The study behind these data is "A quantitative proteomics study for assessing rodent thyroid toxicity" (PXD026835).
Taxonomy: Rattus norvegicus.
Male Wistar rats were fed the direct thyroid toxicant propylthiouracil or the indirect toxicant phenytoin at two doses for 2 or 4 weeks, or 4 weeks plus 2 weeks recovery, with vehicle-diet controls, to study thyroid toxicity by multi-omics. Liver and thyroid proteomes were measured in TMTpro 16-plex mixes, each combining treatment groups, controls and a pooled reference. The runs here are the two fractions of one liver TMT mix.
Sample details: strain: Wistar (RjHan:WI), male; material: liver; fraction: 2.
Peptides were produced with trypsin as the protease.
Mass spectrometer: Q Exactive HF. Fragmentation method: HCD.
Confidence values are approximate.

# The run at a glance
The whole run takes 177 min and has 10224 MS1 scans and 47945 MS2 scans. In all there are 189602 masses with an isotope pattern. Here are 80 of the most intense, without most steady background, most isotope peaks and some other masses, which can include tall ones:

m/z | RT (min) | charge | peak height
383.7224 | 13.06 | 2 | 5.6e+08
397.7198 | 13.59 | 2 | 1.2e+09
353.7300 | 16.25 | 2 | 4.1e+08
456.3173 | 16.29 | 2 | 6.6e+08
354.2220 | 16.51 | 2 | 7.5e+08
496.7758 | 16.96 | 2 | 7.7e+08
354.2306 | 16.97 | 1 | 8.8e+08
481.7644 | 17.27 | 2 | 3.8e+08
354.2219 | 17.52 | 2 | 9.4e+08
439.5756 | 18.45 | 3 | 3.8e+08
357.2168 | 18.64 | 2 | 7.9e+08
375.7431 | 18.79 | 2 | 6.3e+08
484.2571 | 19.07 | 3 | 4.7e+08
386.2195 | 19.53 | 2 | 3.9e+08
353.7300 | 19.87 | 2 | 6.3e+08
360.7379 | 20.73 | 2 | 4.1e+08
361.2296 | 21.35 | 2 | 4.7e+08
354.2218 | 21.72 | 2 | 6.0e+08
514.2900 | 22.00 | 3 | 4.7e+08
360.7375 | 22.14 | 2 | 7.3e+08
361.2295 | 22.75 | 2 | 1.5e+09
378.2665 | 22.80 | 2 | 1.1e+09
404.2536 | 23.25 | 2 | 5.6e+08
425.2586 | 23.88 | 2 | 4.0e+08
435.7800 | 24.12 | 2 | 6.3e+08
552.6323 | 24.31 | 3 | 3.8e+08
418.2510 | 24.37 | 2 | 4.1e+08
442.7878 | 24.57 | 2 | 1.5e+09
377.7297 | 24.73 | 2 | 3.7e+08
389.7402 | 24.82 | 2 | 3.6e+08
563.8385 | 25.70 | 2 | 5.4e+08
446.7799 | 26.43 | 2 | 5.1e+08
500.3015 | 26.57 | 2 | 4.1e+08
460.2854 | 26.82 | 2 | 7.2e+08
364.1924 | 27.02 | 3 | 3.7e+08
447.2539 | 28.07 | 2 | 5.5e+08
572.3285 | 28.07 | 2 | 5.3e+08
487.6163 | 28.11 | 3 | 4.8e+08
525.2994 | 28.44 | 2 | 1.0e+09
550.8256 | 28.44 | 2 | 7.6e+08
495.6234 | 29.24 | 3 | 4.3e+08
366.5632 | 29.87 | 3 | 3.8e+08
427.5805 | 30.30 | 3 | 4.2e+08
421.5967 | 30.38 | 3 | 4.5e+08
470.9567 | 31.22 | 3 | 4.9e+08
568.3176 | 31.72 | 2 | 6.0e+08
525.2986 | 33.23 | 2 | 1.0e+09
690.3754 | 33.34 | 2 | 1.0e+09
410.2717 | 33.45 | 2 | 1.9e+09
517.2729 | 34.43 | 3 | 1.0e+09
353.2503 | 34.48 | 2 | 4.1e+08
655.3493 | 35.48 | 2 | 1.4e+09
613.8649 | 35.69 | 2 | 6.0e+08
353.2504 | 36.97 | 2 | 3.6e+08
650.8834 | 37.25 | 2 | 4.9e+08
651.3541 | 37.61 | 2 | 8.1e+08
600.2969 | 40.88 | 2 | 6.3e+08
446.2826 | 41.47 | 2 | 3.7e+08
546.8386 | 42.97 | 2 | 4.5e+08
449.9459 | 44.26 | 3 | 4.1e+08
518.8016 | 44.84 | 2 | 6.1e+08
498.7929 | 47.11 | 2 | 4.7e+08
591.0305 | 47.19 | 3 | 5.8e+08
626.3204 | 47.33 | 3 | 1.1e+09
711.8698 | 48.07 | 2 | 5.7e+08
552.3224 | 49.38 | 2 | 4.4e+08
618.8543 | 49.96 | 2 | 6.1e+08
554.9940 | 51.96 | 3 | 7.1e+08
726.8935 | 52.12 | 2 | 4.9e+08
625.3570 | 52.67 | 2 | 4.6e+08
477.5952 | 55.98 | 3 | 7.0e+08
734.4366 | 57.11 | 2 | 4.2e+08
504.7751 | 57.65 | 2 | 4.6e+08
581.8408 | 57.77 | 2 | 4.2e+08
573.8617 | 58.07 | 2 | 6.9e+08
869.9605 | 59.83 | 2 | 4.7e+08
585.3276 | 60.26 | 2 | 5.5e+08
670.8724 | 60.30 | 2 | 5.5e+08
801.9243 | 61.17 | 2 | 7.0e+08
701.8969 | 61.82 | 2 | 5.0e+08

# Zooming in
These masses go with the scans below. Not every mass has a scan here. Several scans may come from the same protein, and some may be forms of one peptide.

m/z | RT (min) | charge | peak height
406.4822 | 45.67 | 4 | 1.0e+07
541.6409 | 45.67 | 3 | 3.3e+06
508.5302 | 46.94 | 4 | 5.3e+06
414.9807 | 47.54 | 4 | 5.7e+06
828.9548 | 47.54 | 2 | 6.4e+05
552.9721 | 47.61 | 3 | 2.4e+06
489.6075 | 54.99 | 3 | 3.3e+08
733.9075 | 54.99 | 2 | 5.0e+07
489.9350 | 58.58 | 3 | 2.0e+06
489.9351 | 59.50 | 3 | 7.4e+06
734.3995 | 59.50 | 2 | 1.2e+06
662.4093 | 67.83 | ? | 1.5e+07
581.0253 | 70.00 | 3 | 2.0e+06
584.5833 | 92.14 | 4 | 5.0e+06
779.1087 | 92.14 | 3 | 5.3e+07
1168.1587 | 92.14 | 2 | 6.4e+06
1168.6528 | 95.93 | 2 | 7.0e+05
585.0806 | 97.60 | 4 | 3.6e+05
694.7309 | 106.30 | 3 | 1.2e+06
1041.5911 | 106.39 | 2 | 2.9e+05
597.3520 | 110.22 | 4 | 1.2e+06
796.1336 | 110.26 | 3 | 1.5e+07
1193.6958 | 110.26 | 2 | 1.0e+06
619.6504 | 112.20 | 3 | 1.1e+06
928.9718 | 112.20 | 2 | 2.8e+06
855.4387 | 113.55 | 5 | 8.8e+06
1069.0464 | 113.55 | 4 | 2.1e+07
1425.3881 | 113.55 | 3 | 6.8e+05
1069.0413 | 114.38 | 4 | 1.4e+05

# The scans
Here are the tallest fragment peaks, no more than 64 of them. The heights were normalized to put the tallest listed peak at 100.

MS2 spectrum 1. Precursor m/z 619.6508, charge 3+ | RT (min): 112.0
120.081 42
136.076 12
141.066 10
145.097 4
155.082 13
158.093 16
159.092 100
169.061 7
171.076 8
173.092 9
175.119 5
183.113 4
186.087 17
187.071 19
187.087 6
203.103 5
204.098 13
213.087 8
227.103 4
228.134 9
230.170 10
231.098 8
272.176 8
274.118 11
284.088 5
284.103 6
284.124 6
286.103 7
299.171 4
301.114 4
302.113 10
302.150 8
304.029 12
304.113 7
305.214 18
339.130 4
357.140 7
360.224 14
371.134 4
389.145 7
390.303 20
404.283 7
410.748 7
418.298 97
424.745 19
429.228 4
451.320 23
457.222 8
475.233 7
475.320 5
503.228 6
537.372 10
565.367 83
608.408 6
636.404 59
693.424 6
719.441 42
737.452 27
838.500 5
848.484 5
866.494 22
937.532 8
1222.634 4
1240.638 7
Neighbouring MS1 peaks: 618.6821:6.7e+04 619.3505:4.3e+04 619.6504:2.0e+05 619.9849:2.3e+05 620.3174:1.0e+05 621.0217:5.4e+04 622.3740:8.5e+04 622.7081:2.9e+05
Fragment annotation: 204.098 [y(2) +AN], 418.298 [b(1) +(tmtpro)-L], 565.367 [b(2) +F], 636.404 [b(3) +A], 737.452 [b(4) +T], 866.494 [b(5) +E], 937.532 [b(6) +A], 1240.638 [b(9) +TSD], 186.087 [y(2)-H2O], 187.071 [y(2)-NH3], 301.114 [y(3)-NH3], 719.441 [b(4)-H2O], 848.484 [b(5)-H2O], 1222.634 [b(9)-H2O], 390.303 [a(1)], 537.372 [a(2)], 608.408 [a(3)], 838.500 [a(5)], 145.097 [internal-AT-CO], 155.082 [internal-AT-H2O], 173.092 [internal-AT], 203.103 [internal-TE-CO], 213.087 [internal-TE-H2O], 228.134 [internal-LN], 231.098 [internal-TE], 274.118 [internal-DW-CO], 286.103 [internal-TSD-H2O], 299.171 [internal-LNA], 302.113 [internal-DW], 304.113 [internal-TSD], 371.134 [internal-SDW-H2O], 389.145 [internal-SDW], 120.081 [immonium F], 159.092 [immonium W], 305.214 [tag ion]
Match: (tmtpro)-LFATEATSDWLNAN
Posterior probability: 99%
From: Carbamoyl-phosphate synthase [ammonia], mitochondrial (Cps1, P07756)

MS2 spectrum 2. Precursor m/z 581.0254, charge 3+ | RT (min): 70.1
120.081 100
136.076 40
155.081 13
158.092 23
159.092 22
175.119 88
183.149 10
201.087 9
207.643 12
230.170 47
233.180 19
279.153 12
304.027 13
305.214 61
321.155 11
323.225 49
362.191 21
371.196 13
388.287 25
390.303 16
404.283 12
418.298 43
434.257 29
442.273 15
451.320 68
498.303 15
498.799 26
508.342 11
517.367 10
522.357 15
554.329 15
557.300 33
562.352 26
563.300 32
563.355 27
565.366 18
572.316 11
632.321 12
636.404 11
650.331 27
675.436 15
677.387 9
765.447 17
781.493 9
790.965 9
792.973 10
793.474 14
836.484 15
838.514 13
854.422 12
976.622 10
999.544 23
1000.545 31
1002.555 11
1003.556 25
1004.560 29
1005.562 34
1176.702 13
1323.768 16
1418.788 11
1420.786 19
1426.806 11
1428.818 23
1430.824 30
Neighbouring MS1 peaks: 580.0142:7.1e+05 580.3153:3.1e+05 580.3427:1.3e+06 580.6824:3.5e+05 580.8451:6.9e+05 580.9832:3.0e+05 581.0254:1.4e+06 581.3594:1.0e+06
Fragment annotation: 175.119 [y(1) +R], 976.622 [y(6)], 1176.702 [y(8) +AE], 1323.768 [y(9) +F], 418.298 [b(1) +(tmtpro)-L], 565.366 [b(2) +F], 636.404 [b(3) +A], 765.447 [b(4) +E], 836.484 [b(5) +A], 158.092 [y(1)-NH3], 390.303 [a(1)], 120.081 [immonium F], 305.214 [tag ion]
Match: (tmtpro)-LFAEAVQK(tmtpro)AR
Posterior probability: 99%
From: Carbamoyl-phosphate synthase [ammonia], mitochondrial (Cps1, P07756)

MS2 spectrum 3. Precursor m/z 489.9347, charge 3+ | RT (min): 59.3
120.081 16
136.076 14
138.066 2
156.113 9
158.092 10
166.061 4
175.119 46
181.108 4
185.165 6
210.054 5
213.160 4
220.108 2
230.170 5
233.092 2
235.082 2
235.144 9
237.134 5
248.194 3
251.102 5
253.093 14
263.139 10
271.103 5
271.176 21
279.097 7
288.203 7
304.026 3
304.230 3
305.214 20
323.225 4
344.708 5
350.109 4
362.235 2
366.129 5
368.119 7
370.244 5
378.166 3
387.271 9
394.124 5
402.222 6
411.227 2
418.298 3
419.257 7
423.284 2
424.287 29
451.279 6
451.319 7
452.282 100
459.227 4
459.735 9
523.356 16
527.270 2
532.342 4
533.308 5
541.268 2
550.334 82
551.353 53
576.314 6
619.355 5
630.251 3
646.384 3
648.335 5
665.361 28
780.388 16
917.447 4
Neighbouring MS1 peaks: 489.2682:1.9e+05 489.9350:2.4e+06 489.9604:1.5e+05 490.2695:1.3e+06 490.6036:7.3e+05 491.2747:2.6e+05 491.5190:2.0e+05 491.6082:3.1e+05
Fragment annotation: 175.119 [y(1) +R], 288.203 [y(2) +I], 387.271 [y(3) +V], 550.334 [y(4) +Y], 665.361 [y(5) +N(deam)], 780.388 [y(6) +D], 917.447 [y(7) +H], 459.227 [y(7)(2+)], 452.282 [b(1) +(tmtpro)-F], 551.353 [b(2) +V], 344.708 [b(3)(2+) +H], 402.222 [b(4)(2+) +D], 459.735 [b(5)(2+) +N(deam)], 541.268 [b(6)(2+) +Y], 158.092 [y(1)-NH3], 271.176 [y(2)-NH3], 370.244 [y(3)-NH3], 533.308 [y(4)-NH3], 648.335 [y(5)-NH3], 424.287 [a(1)], 523.356 [a(2)], 185.165 [internal-VI-CO], 213.160 [internal-VI], 235.144 [internal-YV-CO], 237.134 [internal-VH], 251.102 [internal-N(deam)Y-CO], 253.093 [internal-HD], 263.139 [internal-YV], 279.097 [internal-N(deam)Y], 368.119 [internal-HDN(deam)], 378.166 [internal-N(deam)YV], 394.124 [internal-DN(deam)Y], 120.081 [immonium F], 136.076 [immonium Y], 305.214 [tag ion]
Match: (tmtpro)-FVHDN(deam)YVIR
Posterior probability: 99%
From: Carbamoyl-phosphate synthase [ammonia], mitochondrial (Cps1, P07756)

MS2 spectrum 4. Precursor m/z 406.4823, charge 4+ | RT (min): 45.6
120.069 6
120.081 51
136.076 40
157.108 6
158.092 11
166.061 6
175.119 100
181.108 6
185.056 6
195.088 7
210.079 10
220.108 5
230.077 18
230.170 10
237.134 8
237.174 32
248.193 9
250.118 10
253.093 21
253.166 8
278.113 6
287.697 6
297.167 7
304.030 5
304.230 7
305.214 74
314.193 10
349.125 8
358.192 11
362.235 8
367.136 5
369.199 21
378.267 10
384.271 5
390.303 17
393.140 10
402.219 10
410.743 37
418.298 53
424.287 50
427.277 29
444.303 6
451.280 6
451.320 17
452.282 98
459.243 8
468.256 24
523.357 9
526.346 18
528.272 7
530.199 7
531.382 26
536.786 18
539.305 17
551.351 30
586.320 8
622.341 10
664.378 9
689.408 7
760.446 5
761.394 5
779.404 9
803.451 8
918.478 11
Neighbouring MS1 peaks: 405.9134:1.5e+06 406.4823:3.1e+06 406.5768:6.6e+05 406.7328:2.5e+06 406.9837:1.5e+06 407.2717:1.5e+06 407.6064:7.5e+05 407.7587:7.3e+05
Compared with scan 3, the neutral mass is about 155.12 Da heavier. Recurring here: scan 3's b(1), b(2), b(4)(2+) and y(1). Shifted by that mass, divided by the ion's charge: scan 3's y(7)(2+) to 536.786 (y(8)(2+) here).
Fragment annotation: 175.119 [y(1) +R], 444.303 [y(3) +IR], 410.743 [y(6)(2+) +NYV], 468.256 [y(7)(2+) +D], 536.786 [y(8)(2+) +H], 358.192 [y(8)(3+)], 586.320 [y(9)(2+) +V], 452.282 [b(1) +(tmtpro)-F], 551.351 [b(2) +V], 402.219 [b(4)(2+) +HD], 459.243 [b(5)(2+) +N], 157.108 [y(1)-H2O], 158.092 [y(1)-NH3], 314.193 [y(2)-NH3], 427.277 [y(3)-NH3], 526.346 [y(4)-NH3], 689.408 [y(5)-NH3], 918.478 [y(7)-NH3], 528.272 [y(8)-NH3(2+)], 424.287 [a(1)], 523.357 [a(2)], 230.077 [internal-DN], 237.134 [internal-VH], 250.118 [internal-NY-CO], 253.093 [internal-HD], 278.113 [internal-NY], 367.136 [internal-HDN], 393.140 [internal-DNY], 530.199 [internal-HDNY], 120.081 [immonium F], 136.076 [immonium Y], 305.214 [tag ion]
Match: (tmtpro)-FVHDNYVIRR
Posterior probability: 99%
From: Carbamoyl-phosphate synthase [ammonia], mitochondrial (Cps1, P07756)

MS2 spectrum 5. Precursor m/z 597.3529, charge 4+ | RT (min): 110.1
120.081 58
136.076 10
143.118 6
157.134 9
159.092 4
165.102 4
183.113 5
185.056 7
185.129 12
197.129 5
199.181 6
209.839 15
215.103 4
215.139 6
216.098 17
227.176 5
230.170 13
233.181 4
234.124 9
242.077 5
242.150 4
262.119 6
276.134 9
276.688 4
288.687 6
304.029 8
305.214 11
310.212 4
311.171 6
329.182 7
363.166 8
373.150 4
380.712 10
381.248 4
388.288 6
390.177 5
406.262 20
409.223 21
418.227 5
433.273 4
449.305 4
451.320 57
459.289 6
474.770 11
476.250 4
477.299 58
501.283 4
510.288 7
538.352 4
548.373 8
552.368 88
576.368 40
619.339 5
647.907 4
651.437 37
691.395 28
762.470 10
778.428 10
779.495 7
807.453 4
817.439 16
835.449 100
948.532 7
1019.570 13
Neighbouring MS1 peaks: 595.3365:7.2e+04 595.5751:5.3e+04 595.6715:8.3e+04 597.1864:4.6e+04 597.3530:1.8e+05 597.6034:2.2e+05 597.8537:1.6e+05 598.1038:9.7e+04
Fragment annotation: 451.320 [y(1) +K(tmtpro)], 552.368 [y(2) +T], 276.688 [y(2)(2+)], 651.437 [y(3) +V], 779.495 [y(4) +Q], 406.262 [b(1) +(tmtpro)-T], 477.299 [b(2) +A], 576.368 [b(3) +V], 691.395 [b(4) +D], 778.428 [b(5) +S], 835.449 [b(6) +G], 948.532 [b(7) +I], 1019.570 [b(8) +A], 762.470 [y(4)-NH3], 381.248 [y(4)-H2O(2+)], 459.289 [b(2)-H2O], 817.439 [b(6)-H2O], 449.305 [a(2)], 548.373 [a(3)], 807.453 [a(6)], 157.134 [internal-IA-CO], 185.129 [internal-IA], 197.129 [internal-LT-H2O], 199.181 [internal-LL-CO], 215.103 [internal-VD], 215.139 [internal-LT], 216.098 [internal-TN], 227.176 [internal-LL], 234.124 [internal-NF-CO], 242.150 [internal-GIA], 262.119 [internal-NF], 276.134 [internal-FQ], 311.171 [internal-LTN-H2O], 329.182 [internal-LTN], 363.166 [internal-TNF], 390.177 [internal-NFQ], 476.250 [internal-LTNF], 120.081 [immonium F], 305.214 [tag ion]
Match: (tmtpro)-TAVDSGIALLTNFQVTK(tmtpro)
Posterior probability: 99%
From: Carbamoyl-phosphate synthase [ammonia], mitochondrial (Cps1, P07756)

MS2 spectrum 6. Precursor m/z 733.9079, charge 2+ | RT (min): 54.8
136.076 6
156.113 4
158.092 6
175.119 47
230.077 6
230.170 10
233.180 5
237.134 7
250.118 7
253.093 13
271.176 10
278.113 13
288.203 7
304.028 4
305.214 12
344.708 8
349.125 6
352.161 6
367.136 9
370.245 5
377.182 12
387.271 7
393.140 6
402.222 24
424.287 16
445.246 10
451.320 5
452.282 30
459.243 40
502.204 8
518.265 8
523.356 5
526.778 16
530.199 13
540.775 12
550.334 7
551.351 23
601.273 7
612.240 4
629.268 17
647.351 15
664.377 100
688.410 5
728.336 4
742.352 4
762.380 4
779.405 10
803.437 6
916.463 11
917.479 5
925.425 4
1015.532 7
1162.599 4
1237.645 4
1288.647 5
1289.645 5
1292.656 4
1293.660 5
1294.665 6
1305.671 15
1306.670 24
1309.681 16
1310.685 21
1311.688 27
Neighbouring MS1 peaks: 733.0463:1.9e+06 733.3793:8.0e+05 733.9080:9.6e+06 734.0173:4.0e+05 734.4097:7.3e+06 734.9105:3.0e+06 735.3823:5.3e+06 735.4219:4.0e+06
Compared with scan 3, this peptide measures about 0.98 Da lighter. Recurring here: that scan's b(1), b(2), b(4)(2+), y(1), y(2), y(3) and y(4). Shifted by that mass, divided by the ion's charge: that scan's b(5)(2+) to 459.243, b(6)(2+) to 540.775, y(5) to 664.377, y(6) to 779.405, y(7) to 916.463.
Fragment annotation: 175.119 [y(1) +R], 288.203 [y(2) +I], 387.271 [y(3) +V], 550.334 [y(4) +Y], 664.377 [y(5) +N], 779.405 [y(6) +D], 916.463 [y(7) +H], 1015.532 [y(8) +V], 452.282 [b(1) +(tmtpro)-F], 551.351 [b(2) +V], 688.410 [b(3) +H], 803.437 [b(4) +D], 402.222 [b(4)(2+)], 917.479 [b(5) +N], 459.243 [b(5)(2+)], 540.775 [b(6)(2+) +Y], 158.092 [y(1)-NH3], 271.176 [y(2)-NH3], 370.245 [y(3)-NH3], 647.351 [y(5)-NH3], 762.380 [y(6)-NH3], 424.287 [a(1)], 523.356 [a(2)], 230.077 [internal-DN], 237.134 [internal-VH], 250.118 [internal-NY-CO], 253.093 [internal-HD], 278.113 [internal-NY], 352.161 [internal-VHD], 367.136 [internal-HDN], 377.182 [internal-NYV], 393.140 [internal-DNY], 530.199 [internal-HDNY], 136.076 [immonium Y], 305.214 [tag ion]
Match: (tmtpro)-FVHDNYVIR
Posterior probability: 99%
From: Carbamoyl-phosphate synthase [ammonia], mitochondrial (Cps1, P07756)

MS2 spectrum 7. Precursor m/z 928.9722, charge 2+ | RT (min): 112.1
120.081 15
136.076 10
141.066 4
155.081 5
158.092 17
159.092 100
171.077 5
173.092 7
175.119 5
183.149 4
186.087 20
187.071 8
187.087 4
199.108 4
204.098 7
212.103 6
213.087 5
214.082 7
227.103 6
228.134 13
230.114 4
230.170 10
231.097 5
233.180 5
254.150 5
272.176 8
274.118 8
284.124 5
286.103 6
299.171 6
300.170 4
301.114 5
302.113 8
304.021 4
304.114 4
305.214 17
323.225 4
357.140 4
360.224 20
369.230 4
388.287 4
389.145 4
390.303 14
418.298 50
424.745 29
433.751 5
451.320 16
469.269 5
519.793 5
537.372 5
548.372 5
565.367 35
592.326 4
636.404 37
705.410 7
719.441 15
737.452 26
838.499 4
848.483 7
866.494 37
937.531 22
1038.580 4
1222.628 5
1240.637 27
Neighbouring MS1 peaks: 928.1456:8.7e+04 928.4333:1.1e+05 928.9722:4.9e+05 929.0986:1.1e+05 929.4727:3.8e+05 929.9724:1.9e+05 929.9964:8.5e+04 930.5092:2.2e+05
The same neutral mass as scan 1, in a different charge state and at about the same time. Recurring here: scan 1's b(1), b(2), b(3), b(4), b(5), b(6), b(9) and y(2).
Fragment annotation: 204.098 [y(2) +AN], 418.298 [b(1) +(tmtpro)-L], 565.367 [b(2) +F], 636.404 [b(3) +A], 737.452 [b(4) +T], 866.494 [b(5) +E], 937.531 [b(6) +A], 1038.580 [b(7) +T], 1240.637 [b(9) +SD], 186.087 [y(2)-H2O], 187.071 [y(2)-NH3], 301.114 [y(3)-NH3], 719.441 [b(4)-H2O], 848.483 [b(5)-H2O], 1222.628 [b(9)-H2O], 390.303 [a(1)], 537.372 [a(2)], 838.499 [a(5)], 155.081 [internal-AT-H2O], 173.092 [internal-AT], 213.087 [internal-TE-H2O], 228.134 [internal-LN], 231.097 [internal-TE], 272.176 [internal-WL-CO], 274.118 [internal-DW-CO], 286.103 [internal-TSD-H2O], 299.171 [internal-LNA], 300.170 [internal-WL], 302.113 [internal-DW], 304.114 [internal-TSD], 389.145 [internal-SDW], 120.081 [immonium F], 159.092 [immonium W], 305.214 [tag ion]
Match: (tmtpro)-LFATEATSDWLNAN
Posterior probability: 99%
From: Carbamoyl-phosphate synthase [ammonia], mitochondrial (Cps1, P07756)

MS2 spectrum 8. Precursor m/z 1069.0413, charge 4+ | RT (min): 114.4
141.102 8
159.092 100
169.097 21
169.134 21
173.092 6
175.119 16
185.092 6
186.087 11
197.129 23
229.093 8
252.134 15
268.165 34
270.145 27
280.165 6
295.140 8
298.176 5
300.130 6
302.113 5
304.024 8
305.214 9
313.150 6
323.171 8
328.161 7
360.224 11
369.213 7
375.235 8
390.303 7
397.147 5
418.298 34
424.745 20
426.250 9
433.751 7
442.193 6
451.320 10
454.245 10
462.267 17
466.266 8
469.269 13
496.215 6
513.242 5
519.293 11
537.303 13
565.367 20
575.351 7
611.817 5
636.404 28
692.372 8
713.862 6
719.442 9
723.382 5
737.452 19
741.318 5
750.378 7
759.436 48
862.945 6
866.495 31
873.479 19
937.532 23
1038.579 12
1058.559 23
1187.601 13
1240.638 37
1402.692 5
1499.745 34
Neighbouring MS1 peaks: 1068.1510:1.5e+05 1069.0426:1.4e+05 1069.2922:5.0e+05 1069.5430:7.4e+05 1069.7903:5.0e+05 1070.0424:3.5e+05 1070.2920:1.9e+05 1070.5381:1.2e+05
Relative to scan 1, this peptide measures about 2416.21 Da heavier. Shared peaks include that scan's b(1), b(2), b(3), b(4), b(5), b(6) and b(9).
Fragment annotation: 175.119 [y(1) +R], 375.235 [y(3) +SI], 462.267 [y(4) +S], 575.351 [y(5) +L], 759.436 [y(7) +PS], 873.479 [y(8) +N], 1058.559 [y(10) +GQ], 1187.601 [y(11) +E], 1402.692 [y(13) +SQ], 1499.745 [y(14) +P], 750.378 [y(14)(2+)], 418.298 [b(1) +(tmtpro)-L], 565.367 [b(2) +F], 636.404 [b(3) +A], 737.452 [b(4) +T], 866.495 [b(5) +E], 937.532 [b(6) +A], 1038.579 [b(7) +T], 1240.638 [b(9) +SD], 719.442 [b(4)-H2O], 390.303 [a(1)], 141.102 [internal-PA-CO], 169.097 [internal-PA], 169.134 [internal-VP-CO], 173.092 [internal-AT], 185.092 [internal-PS], 186.087 [internal-NA], 197.129 [internal-VP], 229.093 [internal-NN], 252.134 [internal-PAT-H2O], 268.165 [internal-VPA], 270.145 [internal-PAT], 280.165 [internal-TPV-H2O], 295.140 [internal-PSQ-H2O], 298.176 [internal-TPV], 300.130 [internal-NAN], 302.113 [internal-DW], 313.150 [internal-PSQ], 328.161 [internal-NNV], 369.213 [internal-VPAT], 442.193 [internal-PSQE], 454.245 [internal-PVAW], 466.266 [internal-PATPV], 537.303 [internal-PATPVA], 159.092 [immonium W], 305.214 [tag ion]
Match: (tmtpro)-LFATEATSDWLNANNVPATPVAWPSQEGQNPSLSSIR
Posterior probability: 99%
From: Carbamoyl-phosphate synthase [ammonia], mitochondrial (Cps1, P07756)

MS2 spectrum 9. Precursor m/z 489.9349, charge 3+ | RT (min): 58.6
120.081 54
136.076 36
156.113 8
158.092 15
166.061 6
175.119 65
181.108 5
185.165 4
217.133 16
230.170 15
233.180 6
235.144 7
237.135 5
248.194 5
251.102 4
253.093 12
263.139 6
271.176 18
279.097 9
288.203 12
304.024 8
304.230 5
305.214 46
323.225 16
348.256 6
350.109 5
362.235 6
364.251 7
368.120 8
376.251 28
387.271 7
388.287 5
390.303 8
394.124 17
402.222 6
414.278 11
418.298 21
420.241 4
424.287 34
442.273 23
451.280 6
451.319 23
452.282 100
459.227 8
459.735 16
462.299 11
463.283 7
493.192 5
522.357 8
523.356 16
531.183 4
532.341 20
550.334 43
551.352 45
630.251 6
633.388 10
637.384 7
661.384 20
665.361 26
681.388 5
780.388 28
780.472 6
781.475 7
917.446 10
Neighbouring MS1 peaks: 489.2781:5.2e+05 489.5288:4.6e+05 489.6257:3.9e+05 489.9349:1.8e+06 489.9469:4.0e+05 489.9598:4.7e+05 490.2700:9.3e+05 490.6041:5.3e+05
Same precursor as scan 3. Shared peaks include scan 3's y(1), y(2), y(3), y(4), y(5), y(6), y(7) and y(7)(2+).
Fragment annotation: 175.119 [y(1) +R], 288.203 [y(2) +I], 387.271 [y(3) +V], 550.334 [y(4) +Y], 665.361 [y(5) +N(deam)], 780.388 [y(6) +D], 917.446 [y(7) +H], 459.227 [y(7)(2+)], 452.282 [b(1) +(tmtpro)-F], 551.352 [b(2) +V], 402.222 [b(4)(2+) +HD], 459.735 [b(5)(2+) +N(deam)], 158.092 [y(1)-NH3], 271.176 [y(2)-NH3], 424.287 [a(1)], 523.356 [a(2)], 235.144 [internal-YV-CO], 237.135 [internal-VH], 251.102 [internal-N(deam)Y-CO], 253.093 [internal-HD], 263.139 [internal-YV], 279.097 [internal-N(deam)Y], 368.120 [internal-HDN(deam)], 394.124 [internal-DN(deam)Y], 493.192 [internal-DN(deam)YV], 531.183 [internal-HDN(deam)Y], 120.081 [immonium F], 136.076 [immonium Y], 305.214 [tag ion]
Match: (tmtpro)-FVHDN(deam)YVIR
Posterior probability: 99%
From: Carbamoyl-phosphate synthase [ammonia], mitochondrial (Cps1, P07756)

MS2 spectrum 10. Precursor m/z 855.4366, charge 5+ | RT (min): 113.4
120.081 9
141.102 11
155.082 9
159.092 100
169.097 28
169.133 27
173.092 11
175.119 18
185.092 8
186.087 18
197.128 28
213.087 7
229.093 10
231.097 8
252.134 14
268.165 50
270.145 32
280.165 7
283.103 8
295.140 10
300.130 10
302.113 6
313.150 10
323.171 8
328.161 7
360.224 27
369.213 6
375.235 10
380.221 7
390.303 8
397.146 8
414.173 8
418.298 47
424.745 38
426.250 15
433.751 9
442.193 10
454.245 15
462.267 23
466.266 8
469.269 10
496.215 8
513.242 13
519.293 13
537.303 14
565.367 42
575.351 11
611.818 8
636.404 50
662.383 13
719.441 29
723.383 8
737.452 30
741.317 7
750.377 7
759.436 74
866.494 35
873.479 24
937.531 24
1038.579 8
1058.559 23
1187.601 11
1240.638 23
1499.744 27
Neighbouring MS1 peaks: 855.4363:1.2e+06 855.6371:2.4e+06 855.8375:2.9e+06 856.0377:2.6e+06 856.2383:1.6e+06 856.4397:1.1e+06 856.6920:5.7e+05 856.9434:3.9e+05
Same neutral mass as scan 8, in a different charge state. Shared peaks include that scan's y(4), y(5), y(7), y(8), y(10), y(11), y(14) and y(14)(2+).
Fragment annotation: 175.119 [y(1) +R], 375.235 [y(3) +SI], 462.267 [y(4) +S], 575.351 [y(5) +L], 662.383 [y(6) +S], 759.436 [y(7) +P], 380.221 [y(7)(2+)], 873.479 [y(8) +N], 1058.559 [y(10) +GQ], 1187.601 [y(11) +E], 1499.744 [y(14) +PSQ], 750.377 [y(14)(2+)], 418.298 [b(1) +(tmtpro)-L], 565.367 [b(2) +F], 636.404 [b(3) +A], 737.452 [b(4) +T], 866.494 [b(5) +E], 937.531 [b(6) +A], 1038.579 [b(7) +T], 1240.638 [b(9) +SD], 719.441 [b(4)-H2O], 390.303 [a(1)], 141.102 [internal-PA-CO], 155.082 [internal-AT-H2O], 169.097 [internal-PA], 169.133 [internal-VP-CO], 173.092 [internal-AT], 185.092 [internal-PS], 186.087 [internal-NA], 197.128 [internal-VP], 213.087 [internal-TE-H2O], 229.093 [internal-NN], 231.097 [internal-TE], 252.134 [internal-PAT-H2O], 268.165 [internal-VPA], 270.145 [internal-PAT], 295.140 [internal-PSQ-H2O], 300.130 [internal-NAN], 302.113 [internal-DW], 313.150 [internal-PSQ], 328.161 [internal-NNV], 369.213 [internal-VPAT], 414.173 [internal-NANN], 442.193 [internal-PSQE], 454.245 [internal-PVAW], 466.266 [internal-PATPV], 537.303 [internal-PATPVA], 120.081 [immonium F], 159.092 [immonium W]
Match: (tmtpro)-LFATEATSDWLNANNVPATPVAWPSQEGQNPSLSSIR
Posterior probability: 99%
From: Carbamoyl-phosphate synthase [ammonia], mitochondrial (Cps1, P07756)

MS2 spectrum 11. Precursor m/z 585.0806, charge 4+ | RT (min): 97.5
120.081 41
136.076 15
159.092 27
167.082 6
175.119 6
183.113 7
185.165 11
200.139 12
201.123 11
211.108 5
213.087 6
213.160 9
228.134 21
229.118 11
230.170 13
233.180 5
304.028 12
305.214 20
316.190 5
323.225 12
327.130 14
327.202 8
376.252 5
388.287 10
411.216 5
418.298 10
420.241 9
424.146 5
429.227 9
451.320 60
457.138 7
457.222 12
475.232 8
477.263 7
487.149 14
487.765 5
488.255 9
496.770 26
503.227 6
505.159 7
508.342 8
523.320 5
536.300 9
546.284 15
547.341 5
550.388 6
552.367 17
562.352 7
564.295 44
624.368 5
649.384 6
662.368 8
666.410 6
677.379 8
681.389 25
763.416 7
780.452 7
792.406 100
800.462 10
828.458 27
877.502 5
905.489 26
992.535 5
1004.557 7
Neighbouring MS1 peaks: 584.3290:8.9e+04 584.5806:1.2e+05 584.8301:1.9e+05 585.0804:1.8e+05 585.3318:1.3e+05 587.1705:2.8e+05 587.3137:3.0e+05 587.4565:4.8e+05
Fragment annotation: 451.320 [y(1) +K(tmtpro)], 552.367 [y(2) +T], 666.410 [y(3) +N], 780.452 [y(4) +N], 992.535 [y(6) +PN(deam)], 496.770 [y(6)(2+)], 420.241 [b(1) +(tmtpro)-D], 477.263 [b(2) +G], 564.295 [b(3) +S], 677.379 [b(4) +I], 792.406 [b(5) +D], 905.489 [b(6) +L], 1004.557 [b(7) +V], 649.384 [y(3)-NH3], 487.765 [y(6)-H2O(2+)], 488.255 [y(6)-NH3(2+)], 546.284 [b(3)-H2O], 536.300 [a(3)], 183.113 [internal-SI-H2O], 185.165 [internal-LV-CO], 200.139 [internal-IN-CO], 201.123 [internal-SI], 213.087 [internal-PN(deam)], 213.160 [internal-LV], 228.134 [internal-IN], 229.118 [internal-ID], 327.130 [internal-PN(deam)N], 327.202 [internal-VIN], 305.214 [tag ion]
Match: (tmtpro)-DGSIDLVINLPN(deam)NNTK(tmtpro) as its M+1 isotope
Posterior probability: 85%
From: Carbamoyl-phosphate synthase [ammonia], mitochondrial (Cps1, P07756)

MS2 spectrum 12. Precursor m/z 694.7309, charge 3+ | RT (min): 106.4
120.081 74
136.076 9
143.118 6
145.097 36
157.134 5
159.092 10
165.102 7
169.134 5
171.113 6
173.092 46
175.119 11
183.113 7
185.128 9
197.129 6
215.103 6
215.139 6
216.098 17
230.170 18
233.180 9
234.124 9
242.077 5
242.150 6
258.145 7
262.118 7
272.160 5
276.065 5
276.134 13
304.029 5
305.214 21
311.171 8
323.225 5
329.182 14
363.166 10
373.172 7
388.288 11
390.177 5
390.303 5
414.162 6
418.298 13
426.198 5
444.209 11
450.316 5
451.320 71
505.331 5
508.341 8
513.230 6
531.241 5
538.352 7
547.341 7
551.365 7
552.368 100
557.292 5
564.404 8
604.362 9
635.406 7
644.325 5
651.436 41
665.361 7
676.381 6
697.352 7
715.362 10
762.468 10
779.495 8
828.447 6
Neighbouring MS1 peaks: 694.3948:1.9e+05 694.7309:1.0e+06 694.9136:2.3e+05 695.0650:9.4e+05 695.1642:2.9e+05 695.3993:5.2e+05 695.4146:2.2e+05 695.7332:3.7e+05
Against scan 5, the neutral mass is about 304.21 Da lighter. Recurring here: that scan's y(1), y(2), y(3) and y(4). Shifted by that mass: scan 5's b(2) to 173.092, b(3) to 272.160, b(6) to 531.241, b(7) to 644.325, b(8) to 715.362.
Fragment annotation: 451.320 [y(1) +K(tmtpro)], 552.368 [y(2) +T], 651.436 [y(3) +V], 779.495 [y(4) +Q], 173.092 [b(2) +TA], 272.160 [b(3) +V], 531.241 [b(6) +DSG], 644.325 [b(7) +I], 715.362 [b(8) +A], 828.447 [b(9) +L], 762.468 [y(4)-NH3], 513.230 [b(6)-H2O], 697.352 [b(8)-H2O], 145.097 [a(2)], 143.118 [internal-AV-CO], 157.134 [internal-IA-CO], 171.113 [internal-AV], 185.128 [internal-IA], 197.129 [internal-LT-H2O], 215.103 [internal-VD], 215.139 [internal-LT], 216.098 [internal-TN], 234.124 [internal-NF-CO], 242.150 [internal-GIA], 258.145 [internal-SGI], 262.118 [internal-NF], 276.134 [internal-FQ], 311.171 [internal-LTN-H2O], 329.182 [internal-LTN], 363.166 [internal-TNF], 373.172 [internal-AVDS], 390.177 [internal-NFQ], 120.081 [immonium F], 305.214 [tag ion]
Match: TAVDSGIALLTNFQVTK(tmtpro)
Posterior probability: 98%
From: Carbamoyl-phosphate synthase [ammonia], mitochondrial (Cps1, P07756)

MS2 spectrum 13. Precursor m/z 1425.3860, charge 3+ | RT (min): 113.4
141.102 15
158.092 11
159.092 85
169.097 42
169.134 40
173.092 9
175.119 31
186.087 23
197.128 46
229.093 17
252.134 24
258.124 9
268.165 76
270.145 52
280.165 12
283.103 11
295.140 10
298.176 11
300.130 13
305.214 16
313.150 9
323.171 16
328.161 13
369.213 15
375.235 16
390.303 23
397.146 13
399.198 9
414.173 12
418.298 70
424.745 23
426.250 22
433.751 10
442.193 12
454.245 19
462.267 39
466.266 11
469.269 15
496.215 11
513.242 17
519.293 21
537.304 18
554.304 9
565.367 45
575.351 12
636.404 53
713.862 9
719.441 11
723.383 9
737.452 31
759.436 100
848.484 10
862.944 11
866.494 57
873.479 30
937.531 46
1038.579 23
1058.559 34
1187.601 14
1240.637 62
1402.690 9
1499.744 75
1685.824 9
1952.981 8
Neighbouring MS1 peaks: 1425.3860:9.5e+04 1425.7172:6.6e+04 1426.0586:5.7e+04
Fragment annotation: 175.119 [y(1) +R], 375.235 [y(3) +SI], 462.267 [y(4) +S], 575.351 [y(5) +L], 759.436 [y(7) +PS], 873.479 [y(8) +N], 1058.559 [y(10) +GQ], 1187.601 [y(11) +E], 1402.690 [y(13) +SQ], 1499.744 [y(14) +P], 1685.824 [y(15) +W], 418.298 [b(1) +(tmtpro)-L], 565.367 [b(2) +F], 636.404 [b(3) +A], 737.452 [b(4) +T], 866.494 [b(5) +E], 937.531 [b(6) +A], 1038.579 [b(7) +T], 1240.637 [b(9) +SD], 1952.981 [b(15)], 158.092 [y(1)-NH3], 719.441 [b(4)-H2O], 848.484 [b(5)-H2O], 390.303 [a(1)], 141.102 [internal-PA-CO], 169.097 [internal-PA], 169.134 [internal-VP-CO], 173.092 [internal-AT], 186.087 [internal-NA], 197.128 [internal-VP], 229.093 [internal-NN], 252.134 [internal-PAT-H2O], 258.124 [internal-AW], 268.165 [internal-VPA], 270.145 [internal-PAT], 280.165 [internal-TPV-H2O], 295.140 [internal-PSQ-H2O], 298.176 [internal-TPV], 300.130 [internal-NAN], 313.150 [internal-PSQ], 328.161 [internal-NNV], 369.213 [internal-VPAT], 399.198 [internal-ANNV], 414.173 [internal-NANN], 442.193 [internal-PSQE], 454.245 [internal-PVAW], 466.266 [internal-PATPV], 537.304 [internal-PATPVA], 159.092 [immonium W], 305.214 [tag ion]
Match: (tmtpro)-LFATEATSDWLNANNVPATPVAWPSQEGQNPSLSSIR as its M+1 isotope
Posterior probability: 50%
Alternatives: (tmtpro)-LFATEATSDWLNAN(deam)NVPATPVAWPSQEGQNPSLSSIR (20%); (tmtpro)-LFATEATSDWLNANN(deam)VPATPVAWPSQEGQNPSLSSIR (20%); (tmtpro)-LFATEATSDWLN(deam)ANNVPATPVAWPSQEGQNPSLSSIR (10%)
From: Carbamoyl-phosphate synthase [ammonia], mitochondrial (Cps1, P07756)

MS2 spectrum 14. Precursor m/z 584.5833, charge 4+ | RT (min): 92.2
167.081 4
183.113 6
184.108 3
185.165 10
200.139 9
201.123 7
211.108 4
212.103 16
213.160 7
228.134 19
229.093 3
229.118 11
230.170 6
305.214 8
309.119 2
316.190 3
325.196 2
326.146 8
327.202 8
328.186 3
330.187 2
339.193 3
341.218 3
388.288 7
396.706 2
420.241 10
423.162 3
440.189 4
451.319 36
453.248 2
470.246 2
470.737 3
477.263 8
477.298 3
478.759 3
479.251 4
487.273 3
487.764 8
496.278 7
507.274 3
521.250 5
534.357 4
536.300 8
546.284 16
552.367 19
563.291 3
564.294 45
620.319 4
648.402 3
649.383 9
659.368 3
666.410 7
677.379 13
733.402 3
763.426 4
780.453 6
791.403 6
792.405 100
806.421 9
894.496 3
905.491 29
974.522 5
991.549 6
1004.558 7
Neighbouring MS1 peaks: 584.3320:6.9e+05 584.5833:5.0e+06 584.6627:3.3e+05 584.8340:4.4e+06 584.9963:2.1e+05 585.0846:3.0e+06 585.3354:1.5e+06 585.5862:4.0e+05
Fragment annotation: 451.319 [y(1) +K(tmtpro)], 552.367 [y(2) +T], 666.410 [y(3) +N], 780.453 [y(4) +N], 894.496 [y(5) +N], 991.549 [y(6) +P], 496.278 [y(6)(2+)], 420.241 [b(1) +(tmtpro)-D], 477.263 [b(2) +G], 564.294 [b(3) +S], 677.379 [b(4) +I], 792.405 [b(5) +D], 905.491 [b(6) +L], 1004.558 [b(7) +V], 534.357 [y(2)-H2O], 648.402 [y(3)-H2O], 649.383 [y(3)-NH3], 325.196 [y(3)-NH3(2+)], 763.426 [y(4)-NH3], 974.522 [y(6)-NH3], 487.273 [y(6)-H2O(2+)], 487.764 [y(6)-NH3(2+)], 546.284 [b(3)-H2O], 659.368 [b(4)-H2O], 536.300 [a(3)], 183.113 [internal-SI-H2O], 184.108 [internal-PN-CO], 185.165 [internal-LV-CO], 200.139 [internal-IN-CO], 201.123 [internal-SI], 212.103 [internal-PN], 213.160 [internal-LV], 228.134 [internal-IN], 229.093 [internal-NN], 229.118 [internal-ID], 326.146 [internal-PNN], 327.202 [internal-VIN], 328.186 [internal-DLV], 341.218 [internal-INL], 440.189 [internal-PNNN], 305.214 [tag ion]
Match: (tmtpro)-DGSIDLVINLPNNNTK(tmtpro)
Posterior probability: 99%
From: Carbamoyl-phosphate synthase [ammonia], mitochondrial (Cps1, P07756)

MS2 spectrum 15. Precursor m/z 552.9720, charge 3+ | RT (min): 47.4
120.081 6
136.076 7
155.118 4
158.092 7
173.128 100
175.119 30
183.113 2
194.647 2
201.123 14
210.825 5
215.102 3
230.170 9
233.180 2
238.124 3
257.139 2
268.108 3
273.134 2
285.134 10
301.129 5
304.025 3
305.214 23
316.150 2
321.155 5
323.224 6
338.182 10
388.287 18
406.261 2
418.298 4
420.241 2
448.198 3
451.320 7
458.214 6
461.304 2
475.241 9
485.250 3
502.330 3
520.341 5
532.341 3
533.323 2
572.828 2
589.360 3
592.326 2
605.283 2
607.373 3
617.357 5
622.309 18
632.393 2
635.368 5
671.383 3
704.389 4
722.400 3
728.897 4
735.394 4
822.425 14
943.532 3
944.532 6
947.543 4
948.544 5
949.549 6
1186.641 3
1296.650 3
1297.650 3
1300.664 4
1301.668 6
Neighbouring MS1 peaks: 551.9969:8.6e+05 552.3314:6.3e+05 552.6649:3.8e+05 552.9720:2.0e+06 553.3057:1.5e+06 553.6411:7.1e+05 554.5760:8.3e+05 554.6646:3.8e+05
Fragment annotation: 175.119 [y(1) +R], 338.182 [y(2) +Y], 475.241 [y(3) +H], 238.124 [y(3)(2+)], 622.309 [y(4) +F], 735.394 [y(5) +L], 822.425 [y(6) +S], 671.383 [y(8)(2+) +SK(tmtpro)], 728.897 [y(9)(2+) +D], 201.123 [b(2) +TV], 316.150 [b(3) +D], 158.092 [y(1)-NH3], 321.155 [y(2)-NH3], 458.214 [y(3)-NH3], 605.283 [y(4)-NH3], 183.113 [b(2)-H2O], 173.128 [a(2)], 215.102 [internal-VD], 257.139 [internal-FH-CO], 273.134 [internal-HY-CO], 285.134 [internal-FH], 301.129 [internal-HY], 448.198 [internal-FHY], 485.250 [internal-SLFH], 502.330 [internal-SK(tmtpro)-H2O], 520.341 [internal-SK(tmtpro)], 589.360 [internal-SK(tmtpro)S-H2O], 607.373 [internal-SK(tmtpro)S], 617.357 [internal-DSK(tmtpro)-H2O], 635.368 [internal-DSK(tmtpro)], 722.400 [internal-DSK(tmtpro)S], 120.081 [immonium F], 136.076 [immonium Y], 305.214 [tag ion]
Match: TVDSK(tmtpro)SLFHYR
Posterior probability: 99%
From: Carbamoyl-phosphate synthase [ammonia], mitochondrial (Cps1, P07756)

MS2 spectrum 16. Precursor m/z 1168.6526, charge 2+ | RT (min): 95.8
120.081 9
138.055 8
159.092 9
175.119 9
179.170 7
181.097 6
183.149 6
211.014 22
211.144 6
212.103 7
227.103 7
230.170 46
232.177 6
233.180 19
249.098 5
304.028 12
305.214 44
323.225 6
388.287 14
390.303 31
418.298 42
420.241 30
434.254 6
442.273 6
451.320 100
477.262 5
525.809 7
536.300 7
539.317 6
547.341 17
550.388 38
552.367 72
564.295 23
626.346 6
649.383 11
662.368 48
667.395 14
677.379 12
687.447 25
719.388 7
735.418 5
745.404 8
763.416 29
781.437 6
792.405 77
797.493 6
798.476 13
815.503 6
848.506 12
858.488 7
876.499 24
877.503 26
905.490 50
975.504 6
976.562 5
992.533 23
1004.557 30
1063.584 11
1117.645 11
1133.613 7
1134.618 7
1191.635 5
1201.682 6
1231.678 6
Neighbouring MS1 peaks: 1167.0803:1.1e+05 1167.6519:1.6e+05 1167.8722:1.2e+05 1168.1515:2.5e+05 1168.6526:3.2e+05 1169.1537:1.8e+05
Compared with scan 14, the neutral mass is about 0.99 Da heavier. The peaks in common include that scan's b(2), b(3), b(4), b(5), b(6), b(7), y(1) and y(2). Shifted by that mass: scan 14's y(3) to 667.395, y(4) to 781.437, y(6) to 992.533.
Fragment annotation: 451.320 [y(1) +K(tmtpro)], 552.367 [y(2) +T], 667.395 [y(3) +N(deam)], 781.437 [y(4) +N], 992.533 [y(6) +PN], 420.241 [b(1) +(tmtpro)-D], 477.262 [b(2) +G], 564.295 [b(3) +S], 677.379 [b(4) +I], 792.405 [b(5) +D], 905.490 [b(6) +L], 1004.557 [b(7) +V], 1117.645 [b(8) +I], 1231.678 [b(9) +N], 649.383 [y(3)-H2O], 975.504 [y(6)-NH3], 536.300 [a(3)], 976.562 [a(7)], 183.149 [internal-LP-CO], 211.144 [internal-LP], 212.103 [internal-PN], 305.214 [tag ion]
Match: (tmtpro)-DGSIDLVINLPNNN(deam)TK(tmtpro)
Posterior probability: 98%
From: Carbamoyl-phosphate synthase [ammonia], mitochondrial (Cps1, P07756)

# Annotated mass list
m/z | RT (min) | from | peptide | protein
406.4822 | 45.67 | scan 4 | (tmtpro)-FVHDNYVIRR | Cps1
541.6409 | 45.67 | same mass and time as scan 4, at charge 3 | (tmtpro)-FVHDNYVIRR | Cps1
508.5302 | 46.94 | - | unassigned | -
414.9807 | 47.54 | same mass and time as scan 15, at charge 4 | TVDSK(tmtpro)SLFHYR | Cps1
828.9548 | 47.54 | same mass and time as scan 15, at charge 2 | TVDSK(tmtpro)SLFHYR | Cps1
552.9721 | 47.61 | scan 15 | TVDSK(tmtpro)SLFHYR | Cps1
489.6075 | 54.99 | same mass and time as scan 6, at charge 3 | (tmtpro)-FVHDNYVIR | Cps1
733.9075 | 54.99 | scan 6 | (tmtpro)-FVHDNYVIR | Cps1
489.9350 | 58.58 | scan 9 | (tmtpro)-FVHDN(deam)YVIR | Cps1
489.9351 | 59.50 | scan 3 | (tmtpro)-FVHDN(deam)YVIR | Cps1
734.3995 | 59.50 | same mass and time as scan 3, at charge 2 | (tmtpro)-FVHDN(deam)YVIR | Cps1
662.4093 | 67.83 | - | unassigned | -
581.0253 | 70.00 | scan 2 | (tmtpro)-LFAEAVQK(tmtpro)AR | Cps1
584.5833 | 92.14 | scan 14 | (tmtpro)-DGSIDLVINLPNNNTK(tmtpro) | Cps1
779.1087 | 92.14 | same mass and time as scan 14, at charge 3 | (tmtpro)-DGSIDLVINLPNNNTK(tmtpro) | Cps1
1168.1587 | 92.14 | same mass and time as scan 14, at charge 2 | (tmtpro)-DGSIDLVINLPNNNTK(tmtpro) | Cps1
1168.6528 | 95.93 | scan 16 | (tmtpro)-DGSIDLVINLPNNN(deam)TK(tmtpro) | Cps1
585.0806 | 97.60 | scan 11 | (tmtpro)-DGSIDLVINLPN(deam)NNTK(tmtpro) as its M+1 isotope | Cps1
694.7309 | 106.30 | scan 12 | TAVDSGIALLTNFQVTK(tmtpro) | Cps1
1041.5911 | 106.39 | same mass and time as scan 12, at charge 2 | TAVDSGIALLTNFQVTK(tmtpro) | Cps1
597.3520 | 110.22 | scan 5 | (tmtpro)-TAVDSGIALLTNFQVTK(tmtpro) | Cps1
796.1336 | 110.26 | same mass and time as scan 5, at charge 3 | (tmtpro)-TAVDSGIALLTNFQVTK(tmtpro) | Cps1
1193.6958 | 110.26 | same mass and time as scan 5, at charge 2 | (tmtpro)-TAVDSGIALLTNFQVTK(tmtpro) | Cps1
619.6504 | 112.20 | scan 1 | (tmtpro)-LFATEATSDWLNAN | Cps1
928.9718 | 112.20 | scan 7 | (tmtpro)-LFATEATSDWLNAN | Cps1
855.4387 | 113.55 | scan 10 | (tmtpro)-LFATEATSDWLNANNVPATPVAWPSQEGQNPSLSSIR | Cps1
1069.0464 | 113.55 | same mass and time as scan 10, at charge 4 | (tmtpro)-LFATEATSDWLNANNVPATPVAWPSQEGQNPSLSSIR | Cps1
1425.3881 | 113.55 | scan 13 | (tmtpro)-LFATEATSDWLNANNVPATPVAWPSQEGQNPSLSSIR as its M+1 isotope (uncertain) | Cps1
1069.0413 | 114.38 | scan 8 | (tmtpro)-LFATEATSDWLNANNVPATPVAWPSQEGQNPSLSSIR | Cps1

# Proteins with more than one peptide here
- Scans 1, 2, 3, 4, 5, 6, 7, 8, 9, 10, 11, 12, 13, 14, 15 and 16: 8 peptides of Carbamoyl-phosphate synthase [ammonia], mitochondrial (Cps1, P07756). These scans cover residues 1388-1424 and 1429-1492 of its 1500 residues.